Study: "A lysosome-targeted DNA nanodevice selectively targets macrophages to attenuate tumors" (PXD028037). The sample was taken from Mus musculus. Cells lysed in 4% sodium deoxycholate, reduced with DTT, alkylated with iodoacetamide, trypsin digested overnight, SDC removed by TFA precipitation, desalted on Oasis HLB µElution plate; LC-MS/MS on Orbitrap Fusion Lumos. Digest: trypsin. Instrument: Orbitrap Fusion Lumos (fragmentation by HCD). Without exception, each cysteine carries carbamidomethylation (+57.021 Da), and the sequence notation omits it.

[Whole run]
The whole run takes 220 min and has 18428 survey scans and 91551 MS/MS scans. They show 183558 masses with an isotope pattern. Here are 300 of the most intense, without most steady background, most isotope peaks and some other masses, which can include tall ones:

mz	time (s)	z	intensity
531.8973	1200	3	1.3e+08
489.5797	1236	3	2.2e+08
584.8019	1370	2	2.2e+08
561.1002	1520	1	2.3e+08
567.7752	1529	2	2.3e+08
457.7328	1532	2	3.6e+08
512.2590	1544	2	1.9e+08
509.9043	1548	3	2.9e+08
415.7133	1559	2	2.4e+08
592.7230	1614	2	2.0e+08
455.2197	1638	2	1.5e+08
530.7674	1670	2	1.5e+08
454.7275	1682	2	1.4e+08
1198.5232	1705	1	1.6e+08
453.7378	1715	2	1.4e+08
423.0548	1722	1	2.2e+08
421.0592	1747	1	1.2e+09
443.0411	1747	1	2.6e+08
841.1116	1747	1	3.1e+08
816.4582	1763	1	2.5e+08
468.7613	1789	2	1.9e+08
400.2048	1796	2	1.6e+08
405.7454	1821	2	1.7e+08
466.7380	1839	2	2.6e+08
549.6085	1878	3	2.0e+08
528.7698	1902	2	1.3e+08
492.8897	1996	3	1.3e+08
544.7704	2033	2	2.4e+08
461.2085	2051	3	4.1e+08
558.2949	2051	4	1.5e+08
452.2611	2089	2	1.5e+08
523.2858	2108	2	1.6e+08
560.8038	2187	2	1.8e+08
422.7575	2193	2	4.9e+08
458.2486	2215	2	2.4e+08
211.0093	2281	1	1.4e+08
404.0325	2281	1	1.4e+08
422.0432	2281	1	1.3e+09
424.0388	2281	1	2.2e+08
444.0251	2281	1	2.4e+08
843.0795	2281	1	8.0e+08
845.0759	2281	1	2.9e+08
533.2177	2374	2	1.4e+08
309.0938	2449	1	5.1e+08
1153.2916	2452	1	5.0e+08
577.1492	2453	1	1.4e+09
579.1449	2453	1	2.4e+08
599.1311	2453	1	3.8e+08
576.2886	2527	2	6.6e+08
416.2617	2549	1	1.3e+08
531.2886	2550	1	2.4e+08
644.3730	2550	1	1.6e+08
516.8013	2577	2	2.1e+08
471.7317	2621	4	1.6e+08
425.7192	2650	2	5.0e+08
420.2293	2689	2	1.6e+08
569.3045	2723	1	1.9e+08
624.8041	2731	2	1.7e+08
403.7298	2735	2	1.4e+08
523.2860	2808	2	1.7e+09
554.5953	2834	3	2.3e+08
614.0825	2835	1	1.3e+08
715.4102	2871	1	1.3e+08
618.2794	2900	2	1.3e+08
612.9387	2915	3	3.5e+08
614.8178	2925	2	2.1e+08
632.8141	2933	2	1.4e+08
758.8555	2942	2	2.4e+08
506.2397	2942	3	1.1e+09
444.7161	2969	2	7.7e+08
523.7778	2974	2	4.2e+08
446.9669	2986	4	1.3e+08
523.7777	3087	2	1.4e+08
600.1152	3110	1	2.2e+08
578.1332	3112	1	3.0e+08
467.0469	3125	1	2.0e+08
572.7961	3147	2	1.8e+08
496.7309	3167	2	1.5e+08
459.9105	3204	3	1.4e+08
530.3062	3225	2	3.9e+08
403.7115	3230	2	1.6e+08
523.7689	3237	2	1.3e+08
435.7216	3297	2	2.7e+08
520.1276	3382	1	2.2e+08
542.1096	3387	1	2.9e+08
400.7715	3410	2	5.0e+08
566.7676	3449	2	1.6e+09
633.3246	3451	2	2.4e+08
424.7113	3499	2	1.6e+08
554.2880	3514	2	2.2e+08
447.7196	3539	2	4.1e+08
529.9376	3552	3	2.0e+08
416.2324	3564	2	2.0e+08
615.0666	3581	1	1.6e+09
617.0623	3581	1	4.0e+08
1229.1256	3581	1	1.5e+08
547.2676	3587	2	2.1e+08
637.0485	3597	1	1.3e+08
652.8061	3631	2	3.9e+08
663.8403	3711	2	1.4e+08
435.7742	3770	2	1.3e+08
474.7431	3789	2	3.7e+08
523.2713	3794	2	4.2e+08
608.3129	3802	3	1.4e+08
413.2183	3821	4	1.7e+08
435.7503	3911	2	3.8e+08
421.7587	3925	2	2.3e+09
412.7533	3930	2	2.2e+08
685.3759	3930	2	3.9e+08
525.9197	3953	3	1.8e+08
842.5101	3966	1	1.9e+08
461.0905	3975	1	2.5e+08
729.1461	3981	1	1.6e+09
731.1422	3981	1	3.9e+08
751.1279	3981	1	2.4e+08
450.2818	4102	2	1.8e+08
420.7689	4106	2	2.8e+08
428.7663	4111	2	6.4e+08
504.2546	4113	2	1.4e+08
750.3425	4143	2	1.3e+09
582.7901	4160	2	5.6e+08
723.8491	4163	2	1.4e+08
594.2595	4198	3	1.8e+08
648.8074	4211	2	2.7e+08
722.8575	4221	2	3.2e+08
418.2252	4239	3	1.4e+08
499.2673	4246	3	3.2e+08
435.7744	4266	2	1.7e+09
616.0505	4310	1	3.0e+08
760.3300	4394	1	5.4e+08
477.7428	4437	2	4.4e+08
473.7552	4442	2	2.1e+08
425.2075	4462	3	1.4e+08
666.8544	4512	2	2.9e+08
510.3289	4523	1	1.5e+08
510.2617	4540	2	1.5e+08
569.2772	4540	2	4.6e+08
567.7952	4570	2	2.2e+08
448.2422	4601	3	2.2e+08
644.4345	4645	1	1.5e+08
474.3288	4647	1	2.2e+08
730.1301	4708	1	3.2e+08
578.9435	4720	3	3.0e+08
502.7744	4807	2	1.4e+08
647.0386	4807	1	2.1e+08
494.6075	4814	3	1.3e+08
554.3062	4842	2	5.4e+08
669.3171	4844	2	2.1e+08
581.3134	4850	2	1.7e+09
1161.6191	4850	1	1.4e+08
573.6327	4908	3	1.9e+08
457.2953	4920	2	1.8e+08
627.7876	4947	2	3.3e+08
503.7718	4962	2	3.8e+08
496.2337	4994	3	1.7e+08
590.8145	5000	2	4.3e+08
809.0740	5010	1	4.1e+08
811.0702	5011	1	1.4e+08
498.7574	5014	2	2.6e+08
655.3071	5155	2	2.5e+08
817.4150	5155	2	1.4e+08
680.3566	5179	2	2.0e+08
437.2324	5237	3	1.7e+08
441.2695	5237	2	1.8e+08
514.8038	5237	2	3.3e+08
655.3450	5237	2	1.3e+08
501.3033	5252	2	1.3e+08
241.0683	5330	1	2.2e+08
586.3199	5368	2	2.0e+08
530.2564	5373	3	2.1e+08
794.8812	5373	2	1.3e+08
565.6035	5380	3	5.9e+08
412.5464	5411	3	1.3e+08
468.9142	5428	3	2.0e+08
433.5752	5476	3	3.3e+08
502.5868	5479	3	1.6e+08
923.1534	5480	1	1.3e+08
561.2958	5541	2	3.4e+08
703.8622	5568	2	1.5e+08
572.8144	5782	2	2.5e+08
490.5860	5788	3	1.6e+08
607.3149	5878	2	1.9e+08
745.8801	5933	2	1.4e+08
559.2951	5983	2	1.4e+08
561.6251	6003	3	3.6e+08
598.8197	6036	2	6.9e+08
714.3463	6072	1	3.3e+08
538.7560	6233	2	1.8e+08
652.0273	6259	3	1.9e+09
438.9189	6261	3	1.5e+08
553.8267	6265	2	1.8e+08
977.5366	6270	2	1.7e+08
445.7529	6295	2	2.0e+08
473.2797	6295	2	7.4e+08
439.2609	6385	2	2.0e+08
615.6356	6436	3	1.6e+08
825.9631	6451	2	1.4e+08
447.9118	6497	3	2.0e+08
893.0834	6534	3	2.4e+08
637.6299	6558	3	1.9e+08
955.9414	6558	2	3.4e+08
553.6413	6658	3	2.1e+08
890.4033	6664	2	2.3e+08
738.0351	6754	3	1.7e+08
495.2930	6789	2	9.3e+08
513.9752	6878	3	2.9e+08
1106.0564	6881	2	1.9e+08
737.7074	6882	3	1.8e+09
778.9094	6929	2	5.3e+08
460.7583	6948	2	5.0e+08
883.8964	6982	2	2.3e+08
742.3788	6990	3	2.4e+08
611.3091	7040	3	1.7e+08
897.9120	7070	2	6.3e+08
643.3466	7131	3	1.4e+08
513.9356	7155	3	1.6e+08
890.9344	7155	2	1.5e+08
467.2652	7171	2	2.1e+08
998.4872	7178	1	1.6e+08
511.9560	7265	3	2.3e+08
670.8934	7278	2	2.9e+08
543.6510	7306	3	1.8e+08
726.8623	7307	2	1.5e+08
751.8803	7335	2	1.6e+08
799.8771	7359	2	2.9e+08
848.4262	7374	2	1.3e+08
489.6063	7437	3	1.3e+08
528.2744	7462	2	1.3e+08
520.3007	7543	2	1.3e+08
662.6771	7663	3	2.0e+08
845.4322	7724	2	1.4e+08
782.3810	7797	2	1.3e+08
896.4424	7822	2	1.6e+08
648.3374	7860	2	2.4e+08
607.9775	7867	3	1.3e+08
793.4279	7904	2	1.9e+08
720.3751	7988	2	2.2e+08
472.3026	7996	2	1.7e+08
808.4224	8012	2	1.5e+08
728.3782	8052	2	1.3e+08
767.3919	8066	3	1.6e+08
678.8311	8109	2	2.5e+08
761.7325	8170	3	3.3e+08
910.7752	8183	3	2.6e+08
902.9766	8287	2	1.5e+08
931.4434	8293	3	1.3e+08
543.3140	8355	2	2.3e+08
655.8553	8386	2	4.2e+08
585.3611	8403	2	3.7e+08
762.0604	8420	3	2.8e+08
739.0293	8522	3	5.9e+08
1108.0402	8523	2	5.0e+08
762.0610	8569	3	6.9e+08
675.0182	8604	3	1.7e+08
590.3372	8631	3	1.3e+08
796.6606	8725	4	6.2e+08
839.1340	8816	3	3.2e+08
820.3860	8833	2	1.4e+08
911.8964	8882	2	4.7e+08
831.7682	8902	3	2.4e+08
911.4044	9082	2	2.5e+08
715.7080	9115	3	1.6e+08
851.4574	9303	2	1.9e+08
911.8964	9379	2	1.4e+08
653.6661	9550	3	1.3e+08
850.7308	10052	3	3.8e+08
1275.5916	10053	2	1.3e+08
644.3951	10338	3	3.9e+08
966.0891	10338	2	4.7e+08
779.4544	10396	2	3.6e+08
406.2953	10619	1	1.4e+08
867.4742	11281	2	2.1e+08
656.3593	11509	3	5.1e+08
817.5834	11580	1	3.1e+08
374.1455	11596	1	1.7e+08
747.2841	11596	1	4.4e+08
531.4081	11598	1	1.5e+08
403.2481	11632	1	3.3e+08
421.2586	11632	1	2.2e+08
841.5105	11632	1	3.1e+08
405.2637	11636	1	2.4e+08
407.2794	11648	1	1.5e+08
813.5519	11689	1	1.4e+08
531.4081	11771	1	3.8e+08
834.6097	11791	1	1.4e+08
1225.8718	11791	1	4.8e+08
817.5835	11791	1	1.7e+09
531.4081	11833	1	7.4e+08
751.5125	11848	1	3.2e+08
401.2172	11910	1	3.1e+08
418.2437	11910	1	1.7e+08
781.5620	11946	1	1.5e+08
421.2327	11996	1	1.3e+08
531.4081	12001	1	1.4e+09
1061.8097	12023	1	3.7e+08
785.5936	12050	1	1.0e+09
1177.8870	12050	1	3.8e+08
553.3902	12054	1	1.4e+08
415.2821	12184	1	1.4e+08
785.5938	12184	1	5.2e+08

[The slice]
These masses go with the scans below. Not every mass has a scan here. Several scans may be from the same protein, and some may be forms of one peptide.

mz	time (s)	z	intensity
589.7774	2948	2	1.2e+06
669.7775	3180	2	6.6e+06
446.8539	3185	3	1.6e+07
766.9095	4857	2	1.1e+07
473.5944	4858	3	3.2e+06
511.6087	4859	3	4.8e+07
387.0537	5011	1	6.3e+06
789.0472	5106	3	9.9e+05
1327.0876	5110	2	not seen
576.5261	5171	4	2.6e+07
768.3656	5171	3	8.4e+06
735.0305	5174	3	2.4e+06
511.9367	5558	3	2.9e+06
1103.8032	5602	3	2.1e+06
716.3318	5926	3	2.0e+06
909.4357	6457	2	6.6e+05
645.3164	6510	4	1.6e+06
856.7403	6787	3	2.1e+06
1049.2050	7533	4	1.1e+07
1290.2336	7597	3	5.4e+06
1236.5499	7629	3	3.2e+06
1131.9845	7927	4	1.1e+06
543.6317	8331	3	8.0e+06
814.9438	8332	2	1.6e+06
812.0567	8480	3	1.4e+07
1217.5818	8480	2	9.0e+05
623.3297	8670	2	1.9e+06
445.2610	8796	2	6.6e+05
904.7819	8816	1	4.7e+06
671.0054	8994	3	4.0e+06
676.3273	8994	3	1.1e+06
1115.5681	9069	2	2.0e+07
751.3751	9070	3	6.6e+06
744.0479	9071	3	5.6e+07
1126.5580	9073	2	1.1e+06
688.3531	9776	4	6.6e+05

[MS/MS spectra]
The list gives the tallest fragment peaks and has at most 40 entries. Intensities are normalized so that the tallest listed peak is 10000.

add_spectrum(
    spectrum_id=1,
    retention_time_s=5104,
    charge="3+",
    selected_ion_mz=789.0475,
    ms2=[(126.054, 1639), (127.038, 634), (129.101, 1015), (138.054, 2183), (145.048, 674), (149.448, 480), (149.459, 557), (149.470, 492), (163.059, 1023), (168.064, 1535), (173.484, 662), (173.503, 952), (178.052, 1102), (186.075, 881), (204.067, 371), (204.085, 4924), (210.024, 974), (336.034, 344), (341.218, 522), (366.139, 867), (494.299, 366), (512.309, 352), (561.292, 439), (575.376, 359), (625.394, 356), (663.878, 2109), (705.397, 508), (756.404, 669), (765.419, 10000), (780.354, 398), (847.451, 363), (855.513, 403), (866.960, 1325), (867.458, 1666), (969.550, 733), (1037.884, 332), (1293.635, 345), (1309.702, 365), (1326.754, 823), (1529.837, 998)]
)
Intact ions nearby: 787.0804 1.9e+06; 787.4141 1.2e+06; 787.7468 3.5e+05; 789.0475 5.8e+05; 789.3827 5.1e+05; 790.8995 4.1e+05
Identified fragments: nothing assigned
Likeliest peptide: unknown

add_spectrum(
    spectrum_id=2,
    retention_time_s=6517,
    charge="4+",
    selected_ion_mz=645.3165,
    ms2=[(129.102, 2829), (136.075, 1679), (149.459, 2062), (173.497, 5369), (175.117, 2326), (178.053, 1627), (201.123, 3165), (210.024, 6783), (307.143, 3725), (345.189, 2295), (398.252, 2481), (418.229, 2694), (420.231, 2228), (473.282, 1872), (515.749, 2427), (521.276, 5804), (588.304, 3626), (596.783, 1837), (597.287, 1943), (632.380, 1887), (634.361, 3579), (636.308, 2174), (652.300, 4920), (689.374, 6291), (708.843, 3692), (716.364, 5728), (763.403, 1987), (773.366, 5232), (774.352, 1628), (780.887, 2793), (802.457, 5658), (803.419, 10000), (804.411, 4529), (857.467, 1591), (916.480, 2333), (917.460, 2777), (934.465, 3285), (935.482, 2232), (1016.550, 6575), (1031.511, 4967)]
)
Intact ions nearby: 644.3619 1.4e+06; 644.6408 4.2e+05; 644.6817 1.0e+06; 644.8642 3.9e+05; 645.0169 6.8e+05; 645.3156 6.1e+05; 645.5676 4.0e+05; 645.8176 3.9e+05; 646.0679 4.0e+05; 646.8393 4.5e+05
Identified fragments: 521.276 y4+, 773.366 b12++, 652.300 b10++, 307.143 y2+, 708.843 b11++, 634.361 y5+, 934.465 y8+, 129.102 y1-H2O+, 345.189 b3-H2O+, 420.231 y3+, 763.403 y6+, 136.075 Imm-Y
Likeliest peptide: KAYWQVHM[Oxidation]DQLEVGNELTLCK
How sure: probable, 90%
Not ruled out: none found

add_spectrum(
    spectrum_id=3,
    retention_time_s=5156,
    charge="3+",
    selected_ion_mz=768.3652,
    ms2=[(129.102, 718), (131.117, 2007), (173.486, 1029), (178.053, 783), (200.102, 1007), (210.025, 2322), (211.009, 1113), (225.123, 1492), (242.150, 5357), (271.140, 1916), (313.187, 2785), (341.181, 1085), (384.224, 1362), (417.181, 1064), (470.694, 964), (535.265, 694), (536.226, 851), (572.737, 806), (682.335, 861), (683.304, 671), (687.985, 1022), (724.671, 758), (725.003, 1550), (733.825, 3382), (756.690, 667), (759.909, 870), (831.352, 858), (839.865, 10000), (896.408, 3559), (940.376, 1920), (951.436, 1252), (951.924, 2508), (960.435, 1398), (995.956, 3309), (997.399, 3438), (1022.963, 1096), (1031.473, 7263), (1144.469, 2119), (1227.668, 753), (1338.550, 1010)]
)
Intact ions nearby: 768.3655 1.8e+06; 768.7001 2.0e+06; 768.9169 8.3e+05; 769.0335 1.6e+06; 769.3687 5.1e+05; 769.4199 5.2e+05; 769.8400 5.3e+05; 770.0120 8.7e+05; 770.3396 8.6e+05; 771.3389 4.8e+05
Identified fragments: 839.865 y14++, 1031.473 y18++, 242.150 b2+, 896.408 y15++, 997.399 y8+, 733.825 y12++, 995.956 y17++, 313.187 b3+, 951.924 y16-NH3++, 1144.469 y9+, 940.376 y7+, 271.140 internal-QAA, 225.123 b2-NH3+, 960.435 y16++, 384.224 b4+, 951.436 y16-H2O++, 1022.963 y18-NH3++, 341.181 internal-PDK, 687.985 y18+++, 1338.550 y11+, 200.102 internal-QA, 470.694 y7++, 682.335 internal-PDKGHF, 831.352 y14-NH3++, 536.226 y4+, 572.737 y9++, 535.265 internal-PDKGH
Likeliest peptide: LQAAQLPDKGHFGPCFSCNR
How sure: confident, 99%
Not ruled out: none found

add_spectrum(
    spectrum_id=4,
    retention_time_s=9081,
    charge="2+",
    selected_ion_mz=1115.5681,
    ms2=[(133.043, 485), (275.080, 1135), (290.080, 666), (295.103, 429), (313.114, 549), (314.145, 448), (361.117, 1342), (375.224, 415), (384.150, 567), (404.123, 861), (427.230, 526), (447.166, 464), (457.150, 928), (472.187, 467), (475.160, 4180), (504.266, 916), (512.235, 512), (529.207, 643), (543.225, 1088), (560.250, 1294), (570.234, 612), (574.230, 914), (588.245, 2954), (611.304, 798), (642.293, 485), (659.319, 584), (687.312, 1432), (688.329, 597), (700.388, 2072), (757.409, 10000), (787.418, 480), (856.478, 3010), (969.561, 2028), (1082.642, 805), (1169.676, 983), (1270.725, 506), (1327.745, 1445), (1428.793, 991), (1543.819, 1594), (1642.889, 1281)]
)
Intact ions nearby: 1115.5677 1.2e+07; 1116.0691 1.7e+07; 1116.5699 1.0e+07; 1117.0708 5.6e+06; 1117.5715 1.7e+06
Identified fragments: 757.409 y7+, 475.160 b5+, 856.478 y8+, 588.245 b6+, 700.388 y6+, 969.561 y9+, 1543.819 y15+, 1327.745 y13+, 687.312 b7+, 361.117 internal-CEA, 560.250 a6+, 1642.889 y16+, 275.080 b3+, 1428.793 y14+, 1169.676 y11+, 457.150 b5-H2O+, 504.266 y4+, 404.123 b4+, 1082.642 y10+, 290.080 internal-CE, 570.234 b6-H2O+, 659.319 a7+, 1270.725 y12+, 133.043 Imm-C(cam), 447.166 a5+, 375.224 y3+
Likeliest peptide: GGCEAIVDTGTSLLVGPVEEVK
How sure: confident, 99%
Not ruled out: none found

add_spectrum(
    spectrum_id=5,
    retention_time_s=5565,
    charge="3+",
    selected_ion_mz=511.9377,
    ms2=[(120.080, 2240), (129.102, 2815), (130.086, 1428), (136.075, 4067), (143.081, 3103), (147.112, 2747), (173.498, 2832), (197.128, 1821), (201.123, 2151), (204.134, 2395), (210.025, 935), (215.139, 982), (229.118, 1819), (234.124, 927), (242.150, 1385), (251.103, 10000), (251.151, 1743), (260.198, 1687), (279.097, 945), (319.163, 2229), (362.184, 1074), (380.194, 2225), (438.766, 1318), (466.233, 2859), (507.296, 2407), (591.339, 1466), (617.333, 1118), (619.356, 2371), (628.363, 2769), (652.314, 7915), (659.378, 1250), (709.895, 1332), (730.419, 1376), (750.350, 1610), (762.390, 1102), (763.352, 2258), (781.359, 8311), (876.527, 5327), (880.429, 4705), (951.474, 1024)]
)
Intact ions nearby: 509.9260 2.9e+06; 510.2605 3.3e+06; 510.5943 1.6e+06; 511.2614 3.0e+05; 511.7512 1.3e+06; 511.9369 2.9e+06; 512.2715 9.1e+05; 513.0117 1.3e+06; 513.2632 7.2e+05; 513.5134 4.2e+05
Identified fragments: 251.103 a2+, 876.527 y7+, 136.075 Imm-Y, 129.102 y1-H2O+, 628.363 y10++, 147.112 y1+, 507.296 y8++, 619.356 y10-H2O++, 380.194 internal-ELH, 260.198 y2+, 130.086 y1-NH3+, 730.419 internal-PDKYIL, 709.895 y11++, 438.766 y7++, 617.333 internal-PDKYI, 362.184 internal-ELH-H2O, 279.097 b2+
Likeliest peptide: N[Deamidated]YELHPDKYILK
How sure: confident, 99%
Not ruled out: none found

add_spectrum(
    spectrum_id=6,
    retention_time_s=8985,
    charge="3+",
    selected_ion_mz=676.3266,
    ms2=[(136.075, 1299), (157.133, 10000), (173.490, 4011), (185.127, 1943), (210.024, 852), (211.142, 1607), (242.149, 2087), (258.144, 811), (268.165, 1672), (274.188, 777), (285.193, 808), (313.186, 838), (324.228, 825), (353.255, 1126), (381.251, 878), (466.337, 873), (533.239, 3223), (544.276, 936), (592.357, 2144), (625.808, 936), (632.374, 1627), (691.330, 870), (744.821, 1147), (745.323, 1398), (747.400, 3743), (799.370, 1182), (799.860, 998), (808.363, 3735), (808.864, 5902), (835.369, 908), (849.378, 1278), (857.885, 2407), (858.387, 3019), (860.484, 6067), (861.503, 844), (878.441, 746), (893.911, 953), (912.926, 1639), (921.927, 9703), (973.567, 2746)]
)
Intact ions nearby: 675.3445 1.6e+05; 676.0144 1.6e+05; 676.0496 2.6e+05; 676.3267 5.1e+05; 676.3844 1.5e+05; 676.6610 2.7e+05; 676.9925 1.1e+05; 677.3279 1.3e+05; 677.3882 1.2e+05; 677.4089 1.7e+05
Identified fragments: 157.133 a2+, 921.927 y16++, 808.864 y13++ 13C, 808.363 y13++, 533.239 y4+, 858.387 y14++ 13C, 857.885 y14++, 242.149 b3+, 185.127 b2+, 268.165 internal-AVP, 912.926 y16-H2O++, 211.142 internal-PL, 136.075 Imm-Y, 849.378 y14-NH3++, 799.370 y13-H2O++, 799.860 y13-NH3++, 381.251 internal-AVPL, 313.186 b4+, 324.228 internal-PLI, 258.144 y2-H2O+, 285.193 a4+
Likeliest peptide: AIGAVPLIQGEYMIPCEK with a calcium ion in place of two protons (+37.947 Da); the site is not settled
How sure: possible, 40%
Not ruled out: none of these, possible, 60%

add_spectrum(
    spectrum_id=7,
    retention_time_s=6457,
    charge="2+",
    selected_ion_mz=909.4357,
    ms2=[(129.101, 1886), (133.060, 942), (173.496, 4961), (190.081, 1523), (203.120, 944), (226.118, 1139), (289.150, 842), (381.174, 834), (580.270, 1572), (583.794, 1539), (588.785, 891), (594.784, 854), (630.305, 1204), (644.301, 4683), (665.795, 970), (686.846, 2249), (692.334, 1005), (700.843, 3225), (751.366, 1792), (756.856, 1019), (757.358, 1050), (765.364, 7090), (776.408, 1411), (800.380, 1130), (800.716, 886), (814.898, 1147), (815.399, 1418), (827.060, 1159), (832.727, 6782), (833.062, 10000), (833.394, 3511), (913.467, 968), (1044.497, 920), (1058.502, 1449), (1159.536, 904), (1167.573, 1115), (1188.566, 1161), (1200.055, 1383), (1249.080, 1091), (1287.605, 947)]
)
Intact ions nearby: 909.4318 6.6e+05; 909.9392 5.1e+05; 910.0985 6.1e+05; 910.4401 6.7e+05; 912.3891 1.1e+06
Identified fragments: 765.364 b12++, 644.301 b10++, 700.843 b11++, 580.270 b9++, 190.081 y2+, 815.399 b13++ 13C, 776.408 b6+, 814.898 b13++, 757.358 b12-NH3++ 13C, 756.856 b12-NH3++, 692.334 b11-NH3++, 913.467 b7+, 1287.605 b10+, 133.060 y1+, 1044.497 b8+, 1159.536 b9+, 289.150 y3+
Likeliest peptide: KAYWQVHMDQLEVGN
How sure: confident, 99%
Not ruled out: none found

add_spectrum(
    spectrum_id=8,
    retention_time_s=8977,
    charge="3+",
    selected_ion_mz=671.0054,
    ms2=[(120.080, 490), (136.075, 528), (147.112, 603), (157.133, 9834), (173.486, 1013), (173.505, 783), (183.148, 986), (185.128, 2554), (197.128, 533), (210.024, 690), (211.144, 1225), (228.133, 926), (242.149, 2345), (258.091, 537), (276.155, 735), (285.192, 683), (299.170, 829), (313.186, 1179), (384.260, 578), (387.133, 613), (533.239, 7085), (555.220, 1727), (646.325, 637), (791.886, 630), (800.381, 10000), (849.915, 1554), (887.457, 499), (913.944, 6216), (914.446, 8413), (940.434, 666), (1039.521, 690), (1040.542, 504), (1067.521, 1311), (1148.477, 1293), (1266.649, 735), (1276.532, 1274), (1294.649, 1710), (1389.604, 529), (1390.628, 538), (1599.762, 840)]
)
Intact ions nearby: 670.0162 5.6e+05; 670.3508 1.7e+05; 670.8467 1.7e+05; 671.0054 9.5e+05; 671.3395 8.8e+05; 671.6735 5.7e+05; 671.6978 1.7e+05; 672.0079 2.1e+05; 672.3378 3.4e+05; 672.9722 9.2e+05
Identified fragments: 800.381 y13++, 157.133 a2+, 914.446 y16++ 13C, 533.239 y4+, 913.944 y16++, 185.128 b2+, 242.149 b3+, 849.915 y14++, 1148.477 y9+, 1276.532 y10+, 211.144 internal-PL, 313.186 b4+, 183.148 internal-PL-CO, 228.133 internal-GAV, 1599.762 y13+, 299.170 internal-IQG, 276.155 y2+, 285.192 a4+, 940.434 y7+, 646.325 y5+, 387.133 internal-PCE, 147.112 y1+, 258.091 internal-PC, 197.128 internal-VP, 1389.604 y11+, 136.075 Imm-Y
Likeliest peptide: AIGAVPLIQGEYMIPCEK, carrying a sodium ion in place of a proton (+21.982 Da) at an undetermined site
How sure: probable, 90%
Not ruled out: none found

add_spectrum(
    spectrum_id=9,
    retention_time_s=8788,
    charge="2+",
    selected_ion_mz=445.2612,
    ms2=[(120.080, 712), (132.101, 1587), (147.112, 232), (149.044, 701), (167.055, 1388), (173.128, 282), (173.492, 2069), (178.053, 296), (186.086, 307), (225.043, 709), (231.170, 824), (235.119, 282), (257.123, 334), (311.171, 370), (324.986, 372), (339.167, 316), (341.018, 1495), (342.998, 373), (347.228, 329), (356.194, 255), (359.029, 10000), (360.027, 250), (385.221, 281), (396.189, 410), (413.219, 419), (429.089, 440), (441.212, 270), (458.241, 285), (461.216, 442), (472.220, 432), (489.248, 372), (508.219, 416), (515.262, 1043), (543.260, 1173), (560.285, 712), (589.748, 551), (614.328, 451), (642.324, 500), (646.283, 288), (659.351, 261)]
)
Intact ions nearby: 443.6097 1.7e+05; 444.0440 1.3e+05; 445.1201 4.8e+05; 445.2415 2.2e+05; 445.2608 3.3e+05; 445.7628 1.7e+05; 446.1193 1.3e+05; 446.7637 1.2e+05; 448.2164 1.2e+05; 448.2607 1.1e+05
Identified fragments: 132.101 y1+, 543.260 b6-NH3+, 231.170 y2+, 120.080 Imm-F, 560.285 b6+, 642.324 b7-NH3+, 472.220 b5-NH3+, 489.248 b5+, 257.123 internal-ANA, 659.351 b7+, 356.194 internal-ANAV
Likeliest peptide: VGFANAVVL
How sure: confident, 99%
Not ruled out: none found

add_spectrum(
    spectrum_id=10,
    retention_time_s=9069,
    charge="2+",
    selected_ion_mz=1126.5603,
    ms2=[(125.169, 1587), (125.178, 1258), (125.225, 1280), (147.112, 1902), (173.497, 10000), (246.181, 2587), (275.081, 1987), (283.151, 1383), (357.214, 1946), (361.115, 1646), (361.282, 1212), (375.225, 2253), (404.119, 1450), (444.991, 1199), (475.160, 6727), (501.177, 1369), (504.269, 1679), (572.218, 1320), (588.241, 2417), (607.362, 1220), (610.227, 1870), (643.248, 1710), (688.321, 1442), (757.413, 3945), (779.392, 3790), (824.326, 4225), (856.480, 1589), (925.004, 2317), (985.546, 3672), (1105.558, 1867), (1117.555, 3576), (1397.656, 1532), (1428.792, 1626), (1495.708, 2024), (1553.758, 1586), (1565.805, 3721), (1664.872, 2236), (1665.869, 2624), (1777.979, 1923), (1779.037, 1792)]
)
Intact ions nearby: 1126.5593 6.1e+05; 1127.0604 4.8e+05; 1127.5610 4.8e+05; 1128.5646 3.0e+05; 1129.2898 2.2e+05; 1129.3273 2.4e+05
Relative to scan 4, the neutral mass is about 21.98 Da heavier. Recurring here: scan 4's b4+, b5+, b6+, y3+, y4+, y7+, y8+ and y14+. Shifted by that mass: that scan's y15+ to 1565.805, y16+ to 1664.872.
Identified fragments: 475.160 b5+, 824.326 b8+, 757.413 y7+, 1565.805 y15+, 1117.555 prec-H2O++, 1665.869 y16+ 13C, 246.181 y2+, 588.241 b6+, 925.004 y18++, 375.225 y3+, 1664.872 y16+, 1495.708 b15+, 275.081 b3+, 357.214 y3-H2O+, 1777.979 y17+, 147.112 y1+, 504.269 y4+, 361.115 internal-CEA, 1428.792 y14+, 856.480 y8+, 404.119 b4+
Likeliest peptide: GGCEAIVDTGTSLLVGPVEEVK + a sodium ion in place of a proton (+21.982 Da) (site open)
How sure: probable, 90%
Not ruled out: none found

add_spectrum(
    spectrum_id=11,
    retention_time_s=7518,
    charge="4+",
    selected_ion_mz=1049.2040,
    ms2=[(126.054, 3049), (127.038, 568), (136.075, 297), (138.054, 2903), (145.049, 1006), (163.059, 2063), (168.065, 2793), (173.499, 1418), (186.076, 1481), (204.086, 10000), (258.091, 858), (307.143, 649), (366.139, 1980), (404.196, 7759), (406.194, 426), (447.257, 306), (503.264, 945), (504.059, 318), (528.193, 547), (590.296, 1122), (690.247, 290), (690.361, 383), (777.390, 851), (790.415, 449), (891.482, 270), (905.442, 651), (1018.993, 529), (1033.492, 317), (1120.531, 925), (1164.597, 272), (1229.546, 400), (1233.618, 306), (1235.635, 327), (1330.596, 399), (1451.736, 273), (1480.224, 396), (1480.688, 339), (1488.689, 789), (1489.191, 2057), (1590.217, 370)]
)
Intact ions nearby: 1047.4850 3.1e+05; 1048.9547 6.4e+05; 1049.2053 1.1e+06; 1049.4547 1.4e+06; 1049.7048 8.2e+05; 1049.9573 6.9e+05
Identified fragments: 204.086 oxonium HexNAc, 404.196 y3+, 138.054 oxonium HexNAc fragment, 168.065 oxonium HexNAc-2H2O, 1489.191 Y0++ 13C, 366.139 oxonium HexHexNAc, 186.076 oxonium HexNAc-H2O, 590.296 y5+, 503.264 y4+, 1120.531 y10+, 258.091 internal-PC, 1488.689 Y0++, 905.442 y8+, 307.143 y2+, 528.193 oxonium Hex2HexNAc, 790.415 y7+, 1590.217 Y1++, 1033.492 y9+, 1233.618 y11+, 136.075 Imm-Y
Likeliest peptide: N[Glycan:HexNAc2Hex5]GTSFDIHYGSGSLSGYLSQDTVSVPCK selected as M+1
How sure: probable, 90%
Not ruled out: none found

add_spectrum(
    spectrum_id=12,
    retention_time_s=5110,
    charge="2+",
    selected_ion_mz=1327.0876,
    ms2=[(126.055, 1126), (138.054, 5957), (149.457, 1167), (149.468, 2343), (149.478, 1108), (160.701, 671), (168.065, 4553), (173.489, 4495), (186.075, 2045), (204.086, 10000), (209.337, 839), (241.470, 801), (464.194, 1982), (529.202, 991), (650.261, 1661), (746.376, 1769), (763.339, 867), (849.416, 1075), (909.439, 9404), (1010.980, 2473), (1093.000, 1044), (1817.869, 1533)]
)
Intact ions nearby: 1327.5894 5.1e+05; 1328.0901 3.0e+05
Identified fragments: 204.086 oxonium HexNAc, 909.439 Y1++, 138.054 oxonium HexNAc fragment, 168.065 oxonium HexNAc-2H2O, 1010.980 Y2++, 186.075 oxonium HexNAc-H2O, 464.194 b3+, 650.261 b5+, 1817.869 Y1+, 763.339 b6+
Likeliest peptide: YYHGELSYLNVTR carrying about 1038 Da of N-glycan of unsettled composition
How sure: probable, 90%
Not ruled out: none found

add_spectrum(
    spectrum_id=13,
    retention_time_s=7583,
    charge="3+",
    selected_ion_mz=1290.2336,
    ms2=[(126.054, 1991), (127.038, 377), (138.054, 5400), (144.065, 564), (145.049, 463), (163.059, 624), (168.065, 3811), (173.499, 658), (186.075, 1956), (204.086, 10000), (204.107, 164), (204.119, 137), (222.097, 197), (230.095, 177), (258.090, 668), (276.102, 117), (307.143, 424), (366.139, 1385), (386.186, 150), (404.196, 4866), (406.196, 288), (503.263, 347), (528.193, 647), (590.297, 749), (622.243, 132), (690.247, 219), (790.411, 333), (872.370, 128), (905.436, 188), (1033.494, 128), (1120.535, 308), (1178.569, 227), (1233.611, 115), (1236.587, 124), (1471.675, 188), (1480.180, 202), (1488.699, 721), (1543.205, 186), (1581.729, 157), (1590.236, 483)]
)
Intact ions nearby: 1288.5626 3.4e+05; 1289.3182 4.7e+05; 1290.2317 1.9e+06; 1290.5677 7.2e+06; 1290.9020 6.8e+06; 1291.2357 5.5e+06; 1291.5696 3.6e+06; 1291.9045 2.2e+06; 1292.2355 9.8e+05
Identified fragments: nothing assigned
Likeliest peptide: no peptide assigned

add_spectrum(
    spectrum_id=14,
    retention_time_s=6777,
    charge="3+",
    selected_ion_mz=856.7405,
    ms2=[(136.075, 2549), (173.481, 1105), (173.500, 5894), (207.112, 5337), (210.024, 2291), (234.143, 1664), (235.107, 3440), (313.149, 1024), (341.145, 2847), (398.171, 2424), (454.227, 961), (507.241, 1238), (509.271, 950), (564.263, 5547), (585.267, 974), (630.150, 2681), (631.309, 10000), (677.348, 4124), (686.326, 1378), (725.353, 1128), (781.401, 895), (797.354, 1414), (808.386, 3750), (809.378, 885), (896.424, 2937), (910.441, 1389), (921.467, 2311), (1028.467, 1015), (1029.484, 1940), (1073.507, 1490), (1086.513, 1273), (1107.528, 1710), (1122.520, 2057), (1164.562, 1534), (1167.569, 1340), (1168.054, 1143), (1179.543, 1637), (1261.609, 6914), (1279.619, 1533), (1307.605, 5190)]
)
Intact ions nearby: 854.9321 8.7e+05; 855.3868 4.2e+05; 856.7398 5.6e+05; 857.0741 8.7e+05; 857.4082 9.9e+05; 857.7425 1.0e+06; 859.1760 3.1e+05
Identified fragments: 631.309 y13++, 1261.609 y13+, 564.263 y6+, 207.112 a2+, 1307.605 b11+, 677.348 y7+, 808.386 y8+, 235.107 b2+, 896.424 b7+, 341.145 internal-PGGE, 136.075 Imm-Y, 398.171 b3+, 921.467 y9+, 1122.520 b9+, 1029.484 y20++, 1107.528 y11+, 234.143 y2+, 1179.543 b10+, 1164.562 y12+, 686.326 y14-H2O++, 1167.569 y22++, 507.241 y5+, 1168.054 b22++, 585.267 internal-PGGELM, 454.227 internal-PGGEL, 781.401 b6+
Likeliest peptide: SFYLNRDPEGQPGGELMLGGTDSK
How sure: confident, 99%
Not ruled out: none found

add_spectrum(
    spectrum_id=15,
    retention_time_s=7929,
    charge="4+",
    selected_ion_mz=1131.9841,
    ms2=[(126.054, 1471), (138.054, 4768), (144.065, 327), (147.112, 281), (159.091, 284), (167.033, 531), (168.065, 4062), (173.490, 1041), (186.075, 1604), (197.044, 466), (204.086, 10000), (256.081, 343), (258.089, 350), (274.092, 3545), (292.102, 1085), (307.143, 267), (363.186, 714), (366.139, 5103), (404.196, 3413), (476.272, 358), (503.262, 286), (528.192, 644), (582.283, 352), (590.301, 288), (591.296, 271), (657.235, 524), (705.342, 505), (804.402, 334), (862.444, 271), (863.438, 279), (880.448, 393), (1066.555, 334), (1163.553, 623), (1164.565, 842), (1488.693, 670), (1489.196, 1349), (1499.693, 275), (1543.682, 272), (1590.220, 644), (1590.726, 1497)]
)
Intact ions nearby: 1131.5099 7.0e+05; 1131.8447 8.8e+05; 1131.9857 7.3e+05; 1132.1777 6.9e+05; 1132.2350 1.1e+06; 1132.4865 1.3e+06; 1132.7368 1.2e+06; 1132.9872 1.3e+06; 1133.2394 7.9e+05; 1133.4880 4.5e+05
Identified fragments: nothing assigned
Likeliest peptide: no peptide assigned

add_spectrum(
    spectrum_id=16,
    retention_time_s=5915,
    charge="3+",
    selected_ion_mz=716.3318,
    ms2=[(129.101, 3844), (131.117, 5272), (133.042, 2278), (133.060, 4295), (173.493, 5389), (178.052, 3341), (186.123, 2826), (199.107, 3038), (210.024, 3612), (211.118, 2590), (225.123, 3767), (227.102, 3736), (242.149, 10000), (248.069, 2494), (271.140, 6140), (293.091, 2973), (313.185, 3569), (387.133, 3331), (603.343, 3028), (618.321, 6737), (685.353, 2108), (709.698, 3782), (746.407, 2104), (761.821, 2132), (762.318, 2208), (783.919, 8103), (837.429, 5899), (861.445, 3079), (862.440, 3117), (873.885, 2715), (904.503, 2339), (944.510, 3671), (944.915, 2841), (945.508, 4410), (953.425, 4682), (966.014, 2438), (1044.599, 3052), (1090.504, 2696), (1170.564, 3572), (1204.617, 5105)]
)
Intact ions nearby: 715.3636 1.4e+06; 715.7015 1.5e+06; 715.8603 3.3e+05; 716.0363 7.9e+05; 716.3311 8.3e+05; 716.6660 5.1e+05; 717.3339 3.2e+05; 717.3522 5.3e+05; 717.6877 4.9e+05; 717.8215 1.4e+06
Compared with scan 3, the neutral mass is about 156.10 Da lighter. The peaks in common include that scan's b2+ and b3+. Shifted by that mass, divided by the ion's charge: scan 3's y14++ to 761.821 (y13++ here), y18++ to 953.425 (y17++ here).
Identified fragments: 242.149 b2+, 271.140 internal-QAA, 953.425 y17++, 133.060 y1+, 225.123 b2-NH3+, 313.185 b3+, 293.091 y2+, 944.915 y17-NH3++, 873.885 y15-NH3++, 133.042 Imm-C(cam), 762.318 y13++ 13C, 761.821 y13++
Likeliest peptide: LQAAQLPDKGHFGPCFSCN
How sure: probable, 90%
Not ruled out: none found

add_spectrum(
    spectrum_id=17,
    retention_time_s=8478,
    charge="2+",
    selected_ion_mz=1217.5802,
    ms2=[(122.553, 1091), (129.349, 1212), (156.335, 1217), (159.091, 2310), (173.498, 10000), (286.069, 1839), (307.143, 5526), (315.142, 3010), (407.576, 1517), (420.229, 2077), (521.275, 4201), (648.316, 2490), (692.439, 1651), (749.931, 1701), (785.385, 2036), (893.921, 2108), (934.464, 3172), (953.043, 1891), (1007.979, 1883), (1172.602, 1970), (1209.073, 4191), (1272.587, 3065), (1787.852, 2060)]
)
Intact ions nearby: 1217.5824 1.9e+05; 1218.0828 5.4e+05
Against scan 2, this peptide measures about 144.09 Da lighter. Shared peaks include scan 2's y2+, y3+, y4+ and y8+.
Identified fragments: 307.143 y2+, 521.275 y4+, 1209.073 prec-NH3++, 934.464 y8+, 1272.587 b10+, 648.316 b5+, 159.091 Imm-W, 893.921 y15++, 420.229 y3+, 785.385 b6+, 1007.979 b17++
Likeliest peptide: AYWQVHMDQLEVGNELTLCK
How sure: probable, 90%
Not ruled out: none found

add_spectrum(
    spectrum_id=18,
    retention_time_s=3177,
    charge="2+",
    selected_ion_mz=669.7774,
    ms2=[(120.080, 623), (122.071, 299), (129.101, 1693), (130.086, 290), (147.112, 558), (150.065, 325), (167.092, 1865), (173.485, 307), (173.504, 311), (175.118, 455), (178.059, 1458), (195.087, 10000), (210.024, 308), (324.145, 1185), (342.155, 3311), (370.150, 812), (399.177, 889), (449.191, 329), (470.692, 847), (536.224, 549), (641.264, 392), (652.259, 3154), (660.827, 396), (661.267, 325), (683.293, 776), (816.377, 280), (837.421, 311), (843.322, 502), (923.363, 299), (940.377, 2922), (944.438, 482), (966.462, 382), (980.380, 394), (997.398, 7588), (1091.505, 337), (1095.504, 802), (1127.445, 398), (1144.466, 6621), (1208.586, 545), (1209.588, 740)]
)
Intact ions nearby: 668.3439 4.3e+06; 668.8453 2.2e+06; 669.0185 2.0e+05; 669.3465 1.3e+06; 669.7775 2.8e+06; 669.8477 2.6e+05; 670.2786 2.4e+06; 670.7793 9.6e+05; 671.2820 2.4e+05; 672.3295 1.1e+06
Compared with scan 3, this peptide measures about 964.53 Da lighter. Shared peaks include that scan's y4+, y7+, y7++, y8+ and y9+.
Identified fragments: 195.087 b2+, 997.398 y8+, 1144.466 y9+, 342.155 b3+, 940.377 y7+, 167.092 a2+, 324.145 b3-H2O+, 399.177 b4+, 470.692 y7++, 683.293 y5+, 120.080 Imm-F, 536.224 y4+, 843.322 y6+, 175.118 y1+, 1127.445 y9-NH3+, 980.380 y8-NH3+, 641.264 y10++, 449.191 y3+, 661.267 prec-NH3++
Likeliest peptide: GHFGPCFSCNR
How sure: confident, 99%
Not ruled out: none found

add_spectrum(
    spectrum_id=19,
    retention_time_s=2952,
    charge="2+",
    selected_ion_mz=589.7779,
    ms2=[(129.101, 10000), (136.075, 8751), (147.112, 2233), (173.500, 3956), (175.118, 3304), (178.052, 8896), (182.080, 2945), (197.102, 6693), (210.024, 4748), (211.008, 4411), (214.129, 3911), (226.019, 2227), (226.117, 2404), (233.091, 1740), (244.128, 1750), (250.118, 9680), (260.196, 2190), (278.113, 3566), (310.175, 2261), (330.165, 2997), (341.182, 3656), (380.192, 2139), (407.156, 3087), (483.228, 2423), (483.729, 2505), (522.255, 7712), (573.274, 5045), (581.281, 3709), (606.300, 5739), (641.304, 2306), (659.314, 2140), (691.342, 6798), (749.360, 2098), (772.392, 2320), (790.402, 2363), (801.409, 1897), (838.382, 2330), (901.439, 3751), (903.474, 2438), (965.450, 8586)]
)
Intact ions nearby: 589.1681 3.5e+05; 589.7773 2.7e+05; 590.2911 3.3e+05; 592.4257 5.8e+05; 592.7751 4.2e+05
Identified fragments: 250.118 a2+, 136.075 Imm-Y, 522.255 y4+, 901.439 y7+, 341.182 internal-PDK, 278.113 b2+, 407.156 b3+, 330.165 y5++, 182.080 y1+, 772.392 y6+, 641.304 y5-H2O+, 310.175 y2+, 659.314 y5+, 380.192 internal-ELH
Likeliest peptide: NYELHPDKY
How sure: confident, 99%
Not ruled out: none found

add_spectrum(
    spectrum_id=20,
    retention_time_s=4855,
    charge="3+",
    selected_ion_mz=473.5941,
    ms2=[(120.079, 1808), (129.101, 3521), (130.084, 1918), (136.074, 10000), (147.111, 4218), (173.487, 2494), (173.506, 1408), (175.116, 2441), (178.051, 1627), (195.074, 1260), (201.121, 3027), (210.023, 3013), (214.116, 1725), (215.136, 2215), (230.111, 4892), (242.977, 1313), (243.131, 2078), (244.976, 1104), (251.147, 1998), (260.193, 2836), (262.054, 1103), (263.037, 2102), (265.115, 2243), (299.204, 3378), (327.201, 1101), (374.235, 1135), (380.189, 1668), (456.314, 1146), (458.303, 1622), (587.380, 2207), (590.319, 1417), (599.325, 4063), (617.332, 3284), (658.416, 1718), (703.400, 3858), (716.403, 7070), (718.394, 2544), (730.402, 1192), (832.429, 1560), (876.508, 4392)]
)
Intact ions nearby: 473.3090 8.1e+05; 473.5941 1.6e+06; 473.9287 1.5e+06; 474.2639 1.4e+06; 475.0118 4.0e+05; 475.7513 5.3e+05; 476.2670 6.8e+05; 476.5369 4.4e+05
Compared with scan 5, this peptide measures about 115.03 Da lighter. Recurring here: that scan's y1+, y2+ and y7+.
Identified fragments: 136.074 Imm-Y, 876.508 y7+, 147.111 y1+, 129.101 y1-H2O+, 617.332 internal-PDKYI, 260.193 y2+, 265.115 a2+, 130.084 y1-NH3+
Likeliest peptide: YELHPDKYILK
How sure: possible, 60%
Not ruled out: none of these, possible, 40%

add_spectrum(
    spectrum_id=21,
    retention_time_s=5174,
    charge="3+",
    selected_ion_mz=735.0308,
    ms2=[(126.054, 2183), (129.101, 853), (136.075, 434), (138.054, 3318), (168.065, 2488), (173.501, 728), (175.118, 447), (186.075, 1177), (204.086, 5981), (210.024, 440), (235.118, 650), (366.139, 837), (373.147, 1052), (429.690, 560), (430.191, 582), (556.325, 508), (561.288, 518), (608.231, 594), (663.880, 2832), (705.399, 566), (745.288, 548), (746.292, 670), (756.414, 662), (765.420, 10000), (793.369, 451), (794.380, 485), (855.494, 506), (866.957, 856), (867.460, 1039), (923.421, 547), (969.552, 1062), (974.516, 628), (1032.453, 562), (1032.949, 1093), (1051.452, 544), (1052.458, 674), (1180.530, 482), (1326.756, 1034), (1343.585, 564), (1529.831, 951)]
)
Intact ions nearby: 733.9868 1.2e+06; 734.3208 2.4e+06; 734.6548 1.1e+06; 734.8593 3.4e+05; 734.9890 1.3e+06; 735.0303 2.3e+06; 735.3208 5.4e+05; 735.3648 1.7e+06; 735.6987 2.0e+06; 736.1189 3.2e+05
Identified fragments: 765.420 Y1++, 204.086 oxonium HexNAc, 138.054 oxonium HexNAc fragment, 663.880 Y0++, 168.065 oxonium HexNAc-2H2O, 186.075 oxonium HexNAc-H2O, 969.552 b9+, 867.460 Y2++ 13C, 1326.756 Y0+, 1529.831 Y1+, 866.957 Y2++, 129.101 y1-H2O+, 366.139 oxonium HexHexNAc, 556.325 b5+, 855.494 b8+
Likeliest peptide: KAWGISVLNPNK, glycosylated (about 876 Da of glycan, composition uncertain)
How sure: probable, 90%
Not ruled out: none found

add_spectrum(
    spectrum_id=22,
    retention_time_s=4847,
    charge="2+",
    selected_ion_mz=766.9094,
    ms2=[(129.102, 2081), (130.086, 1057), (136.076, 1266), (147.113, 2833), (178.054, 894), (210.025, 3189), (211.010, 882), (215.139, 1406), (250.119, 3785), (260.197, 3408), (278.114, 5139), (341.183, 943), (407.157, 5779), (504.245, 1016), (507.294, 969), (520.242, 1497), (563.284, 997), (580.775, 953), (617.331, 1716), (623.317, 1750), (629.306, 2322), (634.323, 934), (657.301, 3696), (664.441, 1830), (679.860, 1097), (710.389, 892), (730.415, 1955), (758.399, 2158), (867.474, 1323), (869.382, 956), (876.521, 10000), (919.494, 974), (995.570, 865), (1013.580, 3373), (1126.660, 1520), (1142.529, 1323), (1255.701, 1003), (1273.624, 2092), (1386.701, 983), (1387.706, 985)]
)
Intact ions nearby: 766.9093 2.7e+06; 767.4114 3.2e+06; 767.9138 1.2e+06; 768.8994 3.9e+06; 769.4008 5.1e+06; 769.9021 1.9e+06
Compared with scan 5, the neutral mass is about 0.99 Da lighter. Shared peaks include scan 5's y1+, y2+, y7+ and y8++. Shifted by that mass: that scan's b2+ to 278.114.
Identified fragments: 876.521 y7+, 407.157 b3+, 278.114 b2+, 250.119 a2+, 657.301 b5+, 260.197 y2+, 1013.580 y8+, 147.113 y1+, 629.306 a5+, 758.399 prec-NH3++, 1273.624 b10+, 129.102 y1-H2O+, 730.415 internal-PDKYIL, 664.441 y5+, 617.331 internal-PDKYI, 1126.660 y9+, 520.242 b4+, 1142.529 b9-H2O+, 136.076 Imm-Y, 130.086 y1-NH3+, 504.245 internal-PDKY, 1255.701 y10+, 1387.706 b11+ 13C, 1386.701 b11+, 507.294 y8++, 869.382 b7+, 580.775 b9++, 341.183 internal-PDK, 995.570 y8-H2O+
Likeliest peptide: NYELHPDKYILK
How sure: confident, 99%
Not ruled out: none found

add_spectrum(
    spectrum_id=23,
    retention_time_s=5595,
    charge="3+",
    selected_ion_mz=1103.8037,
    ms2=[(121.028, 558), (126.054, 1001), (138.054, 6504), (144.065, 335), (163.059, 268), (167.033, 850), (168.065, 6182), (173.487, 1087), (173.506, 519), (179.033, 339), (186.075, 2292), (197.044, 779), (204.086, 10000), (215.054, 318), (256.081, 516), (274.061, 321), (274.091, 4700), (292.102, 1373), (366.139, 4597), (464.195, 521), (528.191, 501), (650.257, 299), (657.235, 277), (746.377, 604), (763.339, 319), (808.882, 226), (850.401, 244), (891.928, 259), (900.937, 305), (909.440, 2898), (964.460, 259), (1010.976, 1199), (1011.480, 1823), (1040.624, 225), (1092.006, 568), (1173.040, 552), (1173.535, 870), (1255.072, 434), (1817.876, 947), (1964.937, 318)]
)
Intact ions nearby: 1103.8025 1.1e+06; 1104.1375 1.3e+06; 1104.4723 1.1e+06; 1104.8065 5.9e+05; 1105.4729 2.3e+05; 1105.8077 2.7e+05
Identified fragments: 204.086 oxonium HexNAc, 138.054 oxonium HexNAc fragment, 168.065 oxonium HexNAc-2H2O, 274.091 oxonium NeuAc-H2O, 366.139 oxonium HexHexNAc, 909.440 Y1++, 186.075 oxonium HexNAc-H2O, 1011.480 Y2++ 13C, 292.102 oxonium NeuAc, 1010.976 Y2++, 1817.876 Y1+, 1173.535 Y4++ 13C, 1092.006 Y3++, 1173.040 Y4++, 464.195 b3+, 528.191 oxonium Hex2HexNAc, 144.065 oxonium HexNAc fragment, 763.339 b6+, 650.257 b5+, 657.235 oxonium HexHexNAcNeuAc
Likeliest peptide: YYHGELSYLNVTR with an N-glycan of about 1695 Da, composition not settled
How sure: probable, 90%
Not ruled out: none found

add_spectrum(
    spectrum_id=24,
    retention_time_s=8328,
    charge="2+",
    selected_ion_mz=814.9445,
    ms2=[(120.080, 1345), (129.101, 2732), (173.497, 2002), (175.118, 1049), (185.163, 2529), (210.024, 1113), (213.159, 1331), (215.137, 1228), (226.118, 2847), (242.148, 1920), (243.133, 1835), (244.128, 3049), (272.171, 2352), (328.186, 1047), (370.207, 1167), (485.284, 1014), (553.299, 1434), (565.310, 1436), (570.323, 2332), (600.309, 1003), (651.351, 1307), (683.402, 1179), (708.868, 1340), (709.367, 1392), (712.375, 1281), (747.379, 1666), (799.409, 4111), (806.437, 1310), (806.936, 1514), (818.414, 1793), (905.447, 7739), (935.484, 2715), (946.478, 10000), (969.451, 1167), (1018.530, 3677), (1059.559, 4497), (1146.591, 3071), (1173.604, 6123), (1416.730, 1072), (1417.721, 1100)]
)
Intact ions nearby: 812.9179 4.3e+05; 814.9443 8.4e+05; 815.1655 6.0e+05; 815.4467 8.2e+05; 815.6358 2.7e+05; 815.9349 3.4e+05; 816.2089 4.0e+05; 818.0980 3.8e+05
Identified fragments: 946.478 y7+, 1173.604 y9+, 1059.559 y8+, 799.409 y6+, 244.128 internal-DK, 185.163 a2+, 570.323 b5+, 806.936 prec-NH3++ 13C, 565.310 y4+, 553.299 b5-NH3+, 709.367 y11++ 13C, 120.080 Imm-F, 708.868 y11++, 213.159 b2+, 806.437 prec-NH3++, 651.351 y10++, 712.375 y5+, 683.402 b6+, 1416.730 y11+, 175.118 y1+, 328.186 b3+
Likeliest peptide: LVDKNIFSFYLNR
How sure: confident, 99%
Not ruled out: none found

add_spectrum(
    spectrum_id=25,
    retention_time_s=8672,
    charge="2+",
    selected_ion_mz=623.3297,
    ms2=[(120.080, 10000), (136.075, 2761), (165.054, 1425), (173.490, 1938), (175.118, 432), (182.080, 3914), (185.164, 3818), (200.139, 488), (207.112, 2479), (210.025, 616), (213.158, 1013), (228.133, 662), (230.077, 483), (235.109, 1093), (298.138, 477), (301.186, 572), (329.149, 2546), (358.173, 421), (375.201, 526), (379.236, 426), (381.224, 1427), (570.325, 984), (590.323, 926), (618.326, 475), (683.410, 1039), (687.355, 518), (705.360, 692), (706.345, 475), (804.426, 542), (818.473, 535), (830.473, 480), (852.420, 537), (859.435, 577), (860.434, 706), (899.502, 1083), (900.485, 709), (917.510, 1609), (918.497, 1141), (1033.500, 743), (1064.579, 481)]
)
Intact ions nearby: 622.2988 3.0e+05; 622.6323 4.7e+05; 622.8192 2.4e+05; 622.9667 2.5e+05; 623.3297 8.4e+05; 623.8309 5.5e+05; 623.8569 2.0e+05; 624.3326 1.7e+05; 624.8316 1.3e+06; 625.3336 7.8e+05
Against scan 24, this peptide measures about 383.23 Da lighter. The peaks in common include that scan's b2+, b5+ and b6+. Moved by the same mass: that scan's y4+ to 182.080 (y1+ here), y5+ to 329.149 (y2+ here), y11+ to 1033.500 (y8+ here).
Identified fragments: 120.080 Imm-F, 182.080 y1+, 185.164 a2+, 136.075 Imm-Y, 329.149 y2+, 207.112 internal-FS-CO, 917.510 b8+, 235.109 internal-FS, 899.502 b8-H2O+, 683.410 b6+, 213.158 b2+, 570.325 b5+, 1033.500 y8+, 900.485 b8-NH3+, 228.133 internal-NI, 375.201 internal-NIF, 200.139 internal-NI-CO, 1064.579 b9+, 830.473 b7+, 358.173 internal-DKN
Likeliest peptide: LVDKNIFSFY
How sure: confident, 99%
Not ruled out: none found

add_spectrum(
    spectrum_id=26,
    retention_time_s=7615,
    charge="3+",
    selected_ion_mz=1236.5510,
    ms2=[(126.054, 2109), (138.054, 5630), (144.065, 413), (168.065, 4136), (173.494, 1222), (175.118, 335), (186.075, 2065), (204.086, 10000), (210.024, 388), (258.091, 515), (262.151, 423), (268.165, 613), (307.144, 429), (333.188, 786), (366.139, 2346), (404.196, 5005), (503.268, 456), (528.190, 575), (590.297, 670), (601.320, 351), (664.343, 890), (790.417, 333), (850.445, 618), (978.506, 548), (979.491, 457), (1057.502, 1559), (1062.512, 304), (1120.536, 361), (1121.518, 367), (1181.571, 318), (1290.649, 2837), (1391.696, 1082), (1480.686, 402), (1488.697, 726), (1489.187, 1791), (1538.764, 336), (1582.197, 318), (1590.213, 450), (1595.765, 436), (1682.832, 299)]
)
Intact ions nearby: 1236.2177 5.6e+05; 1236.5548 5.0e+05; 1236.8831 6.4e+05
Identified fragments: 204.086 oxonium HexNAc, 138.054 oxonium HexNAc fragment, 404.196 y3+, 168.065 oxonium HexNAc-2H2O, 366.139 oxonium HexHexNAc, 186.075 oxonium HexNAc-H2O, 1489.187 Y0++ 13C, 1488.697 Y0++, 590.297 y5+, 528.190 oxonium Hex2HexNAc, 258.091 internal-PC, 503.268 y4+, 1590.213 Y1++, 307.144 y2+, 144.065 oxonium HexNAc fragment, 1121.518 y21++, 1120.536 y10+, 790.417 y7+
Likeliest peptide: N[Glycan:HexNAc2Hex2]GTSFDIHYGSGSLSGYLSQDTVSVPCK selected as M+1
How sure: probable, 90%
Not ruled out: none found

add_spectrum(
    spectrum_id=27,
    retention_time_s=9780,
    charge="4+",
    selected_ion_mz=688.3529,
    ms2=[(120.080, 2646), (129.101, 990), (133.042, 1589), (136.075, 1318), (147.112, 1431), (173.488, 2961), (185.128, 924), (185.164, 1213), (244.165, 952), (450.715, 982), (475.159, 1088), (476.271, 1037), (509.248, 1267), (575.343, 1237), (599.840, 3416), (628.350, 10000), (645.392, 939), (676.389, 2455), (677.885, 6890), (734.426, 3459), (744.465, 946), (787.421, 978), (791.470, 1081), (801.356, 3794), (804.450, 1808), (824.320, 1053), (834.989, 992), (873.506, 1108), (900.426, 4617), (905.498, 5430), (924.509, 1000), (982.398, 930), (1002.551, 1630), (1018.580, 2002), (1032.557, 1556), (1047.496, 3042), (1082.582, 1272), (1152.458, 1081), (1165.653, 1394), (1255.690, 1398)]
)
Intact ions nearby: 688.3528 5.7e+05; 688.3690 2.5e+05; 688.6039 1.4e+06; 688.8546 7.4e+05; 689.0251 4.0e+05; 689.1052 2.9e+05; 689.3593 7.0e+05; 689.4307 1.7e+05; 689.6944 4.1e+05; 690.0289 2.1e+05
Against scan 10, this peptide measures about 498.28 Da heavier. Recurring here: scan 10's b5+, b8+ and y1+. Shifted by that mass: that scan's y2+ to 744.465 (y6+ here), y3+ to 873.506 (y7+ here), y4+ to 1002.551 (y8+ here), y7+ to 1255.690 (y11+ here).
Identified fragments: 628.350 y11++, 677.885 y12++, 734.426 y13++, 599.840 y10++, 1002.551 y8+, 133.042 Imm-C(cam), 1032.557 y19++, 147.112 y1+, 1255.690 y11+, 873.506 y7+, 475.159 b5+, 1152.458 b12-H2O+, 824.320 b8+, 129.101 y1-H2O+, 744.465 y6+, 645.392 y5+, 982.398 b10+, 185.128 internal-AI
Likeliest peptide: GGCEAIVDTGTSLLVGPVEEVKELQK with a sodium ion in place of a proton (+21.982 Da) (unlocalised)
How sure: probable, 90%
Not ruled out: none found

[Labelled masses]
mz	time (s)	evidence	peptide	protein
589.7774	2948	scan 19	NYELHPDKY	Ctsd
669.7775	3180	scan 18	GHFGPCFSCNR	Cd68
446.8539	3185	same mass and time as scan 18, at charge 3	GHFGPCFSCNR	Cd68
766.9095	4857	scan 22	NYELHPDKYILK	Ctsd
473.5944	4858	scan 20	YELHPDKYILK (uncertain)	Ctsd, if the peptide is right
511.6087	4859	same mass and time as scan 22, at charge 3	NYELHPDKYILK	Ctsd
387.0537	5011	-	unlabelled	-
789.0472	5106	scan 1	unlabelled	-
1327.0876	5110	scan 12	YYHGELSYLNVTR carrying about 1038 Da of N-glycan of unsettled composition	Ctsd
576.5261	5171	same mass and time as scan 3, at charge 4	LQAAQLPDKGHFGPCFSCNR	Cd68
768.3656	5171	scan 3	LQAAQLPDKGHFGPCFSCNR	Cd68
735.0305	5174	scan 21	KAWGISVLNPNK plus an N-glycan near 876 Da; its composition is open	Cd68
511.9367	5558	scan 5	N[Deamidated]YELHPDKYILK	Ctsd
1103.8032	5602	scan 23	YYHGELSYLNVTR carrying about 1695 Da of N-glycan of unsettled composition	Ctsd
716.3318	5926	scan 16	LQAAQLPDKGHFGPCFSCN	Cd68
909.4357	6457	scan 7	KAYWQVHMDQLEVGN	Ctsd
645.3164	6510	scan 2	KAYWQVHM[Oxidation]DQLEVGNELTLCK	Ctsd
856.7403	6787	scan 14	SFYLNRDPEGQPGGELMLGGTDSK	Ctsd
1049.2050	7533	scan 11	N[Glycan:HexNAc2Hex5]GTSFDIHYGSGSLSGYLSQDTVSVPCK selected as M+1	Ctsd
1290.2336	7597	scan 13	unlabelled	-
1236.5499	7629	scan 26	N[Glycan:HexNAc2Hex2]GTSFDIHYGSGSLSGYLSQDTVSVPCK selected as M+1	Ctsd
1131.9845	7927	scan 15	unlabelled	-
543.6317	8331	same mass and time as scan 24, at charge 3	LVDKNIFSFYLNR	Ctsd
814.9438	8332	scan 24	LVDKNIFSFYLNR	Ctsd
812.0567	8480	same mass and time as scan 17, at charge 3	AYWQVHMDQLEVGNELTLCK	Ctsd
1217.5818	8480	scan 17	AYWQVHMDQLEVGNELTLCK	Ctsd
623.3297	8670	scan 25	LVDKNIFSFY	Ctsd
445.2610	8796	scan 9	VGFANAVVL	Ctsd
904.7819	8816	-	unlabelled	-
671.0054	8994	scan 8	AIGAVPLIQGEYMIPCEK plus a sodium ion in place of a proton (+21.982 Da), site not determined	Ctsd
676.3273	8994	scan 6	AIGAVPLIQGEYMIPCEK + a calcium ion in place of two protons (+37.947 Da) (site open) (only a guess)	Ctsd, if the peptide is right
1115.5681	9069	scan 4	GGCEAIVDTGTSLLVGPVEEVK	Ctsd
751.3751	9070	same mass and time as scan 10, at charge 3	GGCEAIVDTGTSLLVGPVEEVK and a sodium ion in place of a proton (+21.982 Da), position not fixed by the fragments	Ctsd
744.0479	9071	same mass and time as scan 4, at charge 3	GGCEAIVDTGTSLLVGPVEEVK	Ctsd
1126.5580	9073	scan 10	GGCEAIVDTGTSLLVGPVEEVK plus a sodium ion in place of a proton (+21.982 Da), site not determined	Ctsd
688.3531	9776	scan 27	GGCEAIVDTGTSLLVGPVEEVKELQK with a sodium ion in place of a proton (+21.982 Da) (unlocalised)	Ctsd

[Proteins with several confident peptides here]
- Scans 2, 4, 5, 7, 8, 9, 10, 11, 12, 14, 17, 19, 22, 23, 24, 25, 26 and 27: 14 peptides of Cathepsin D (Ctsd, P18242). These scans cover residues 134-161, 221-329, 344-355 and 402-410 of its 410 residues. Scans 6 and 20 may belong here too.
- Scans 3, 16, 18 and 21: 4 peptides of Macrosialin (Cd68, P31996). These scans cover residues 159-170 and 269-288 of its 326 residues.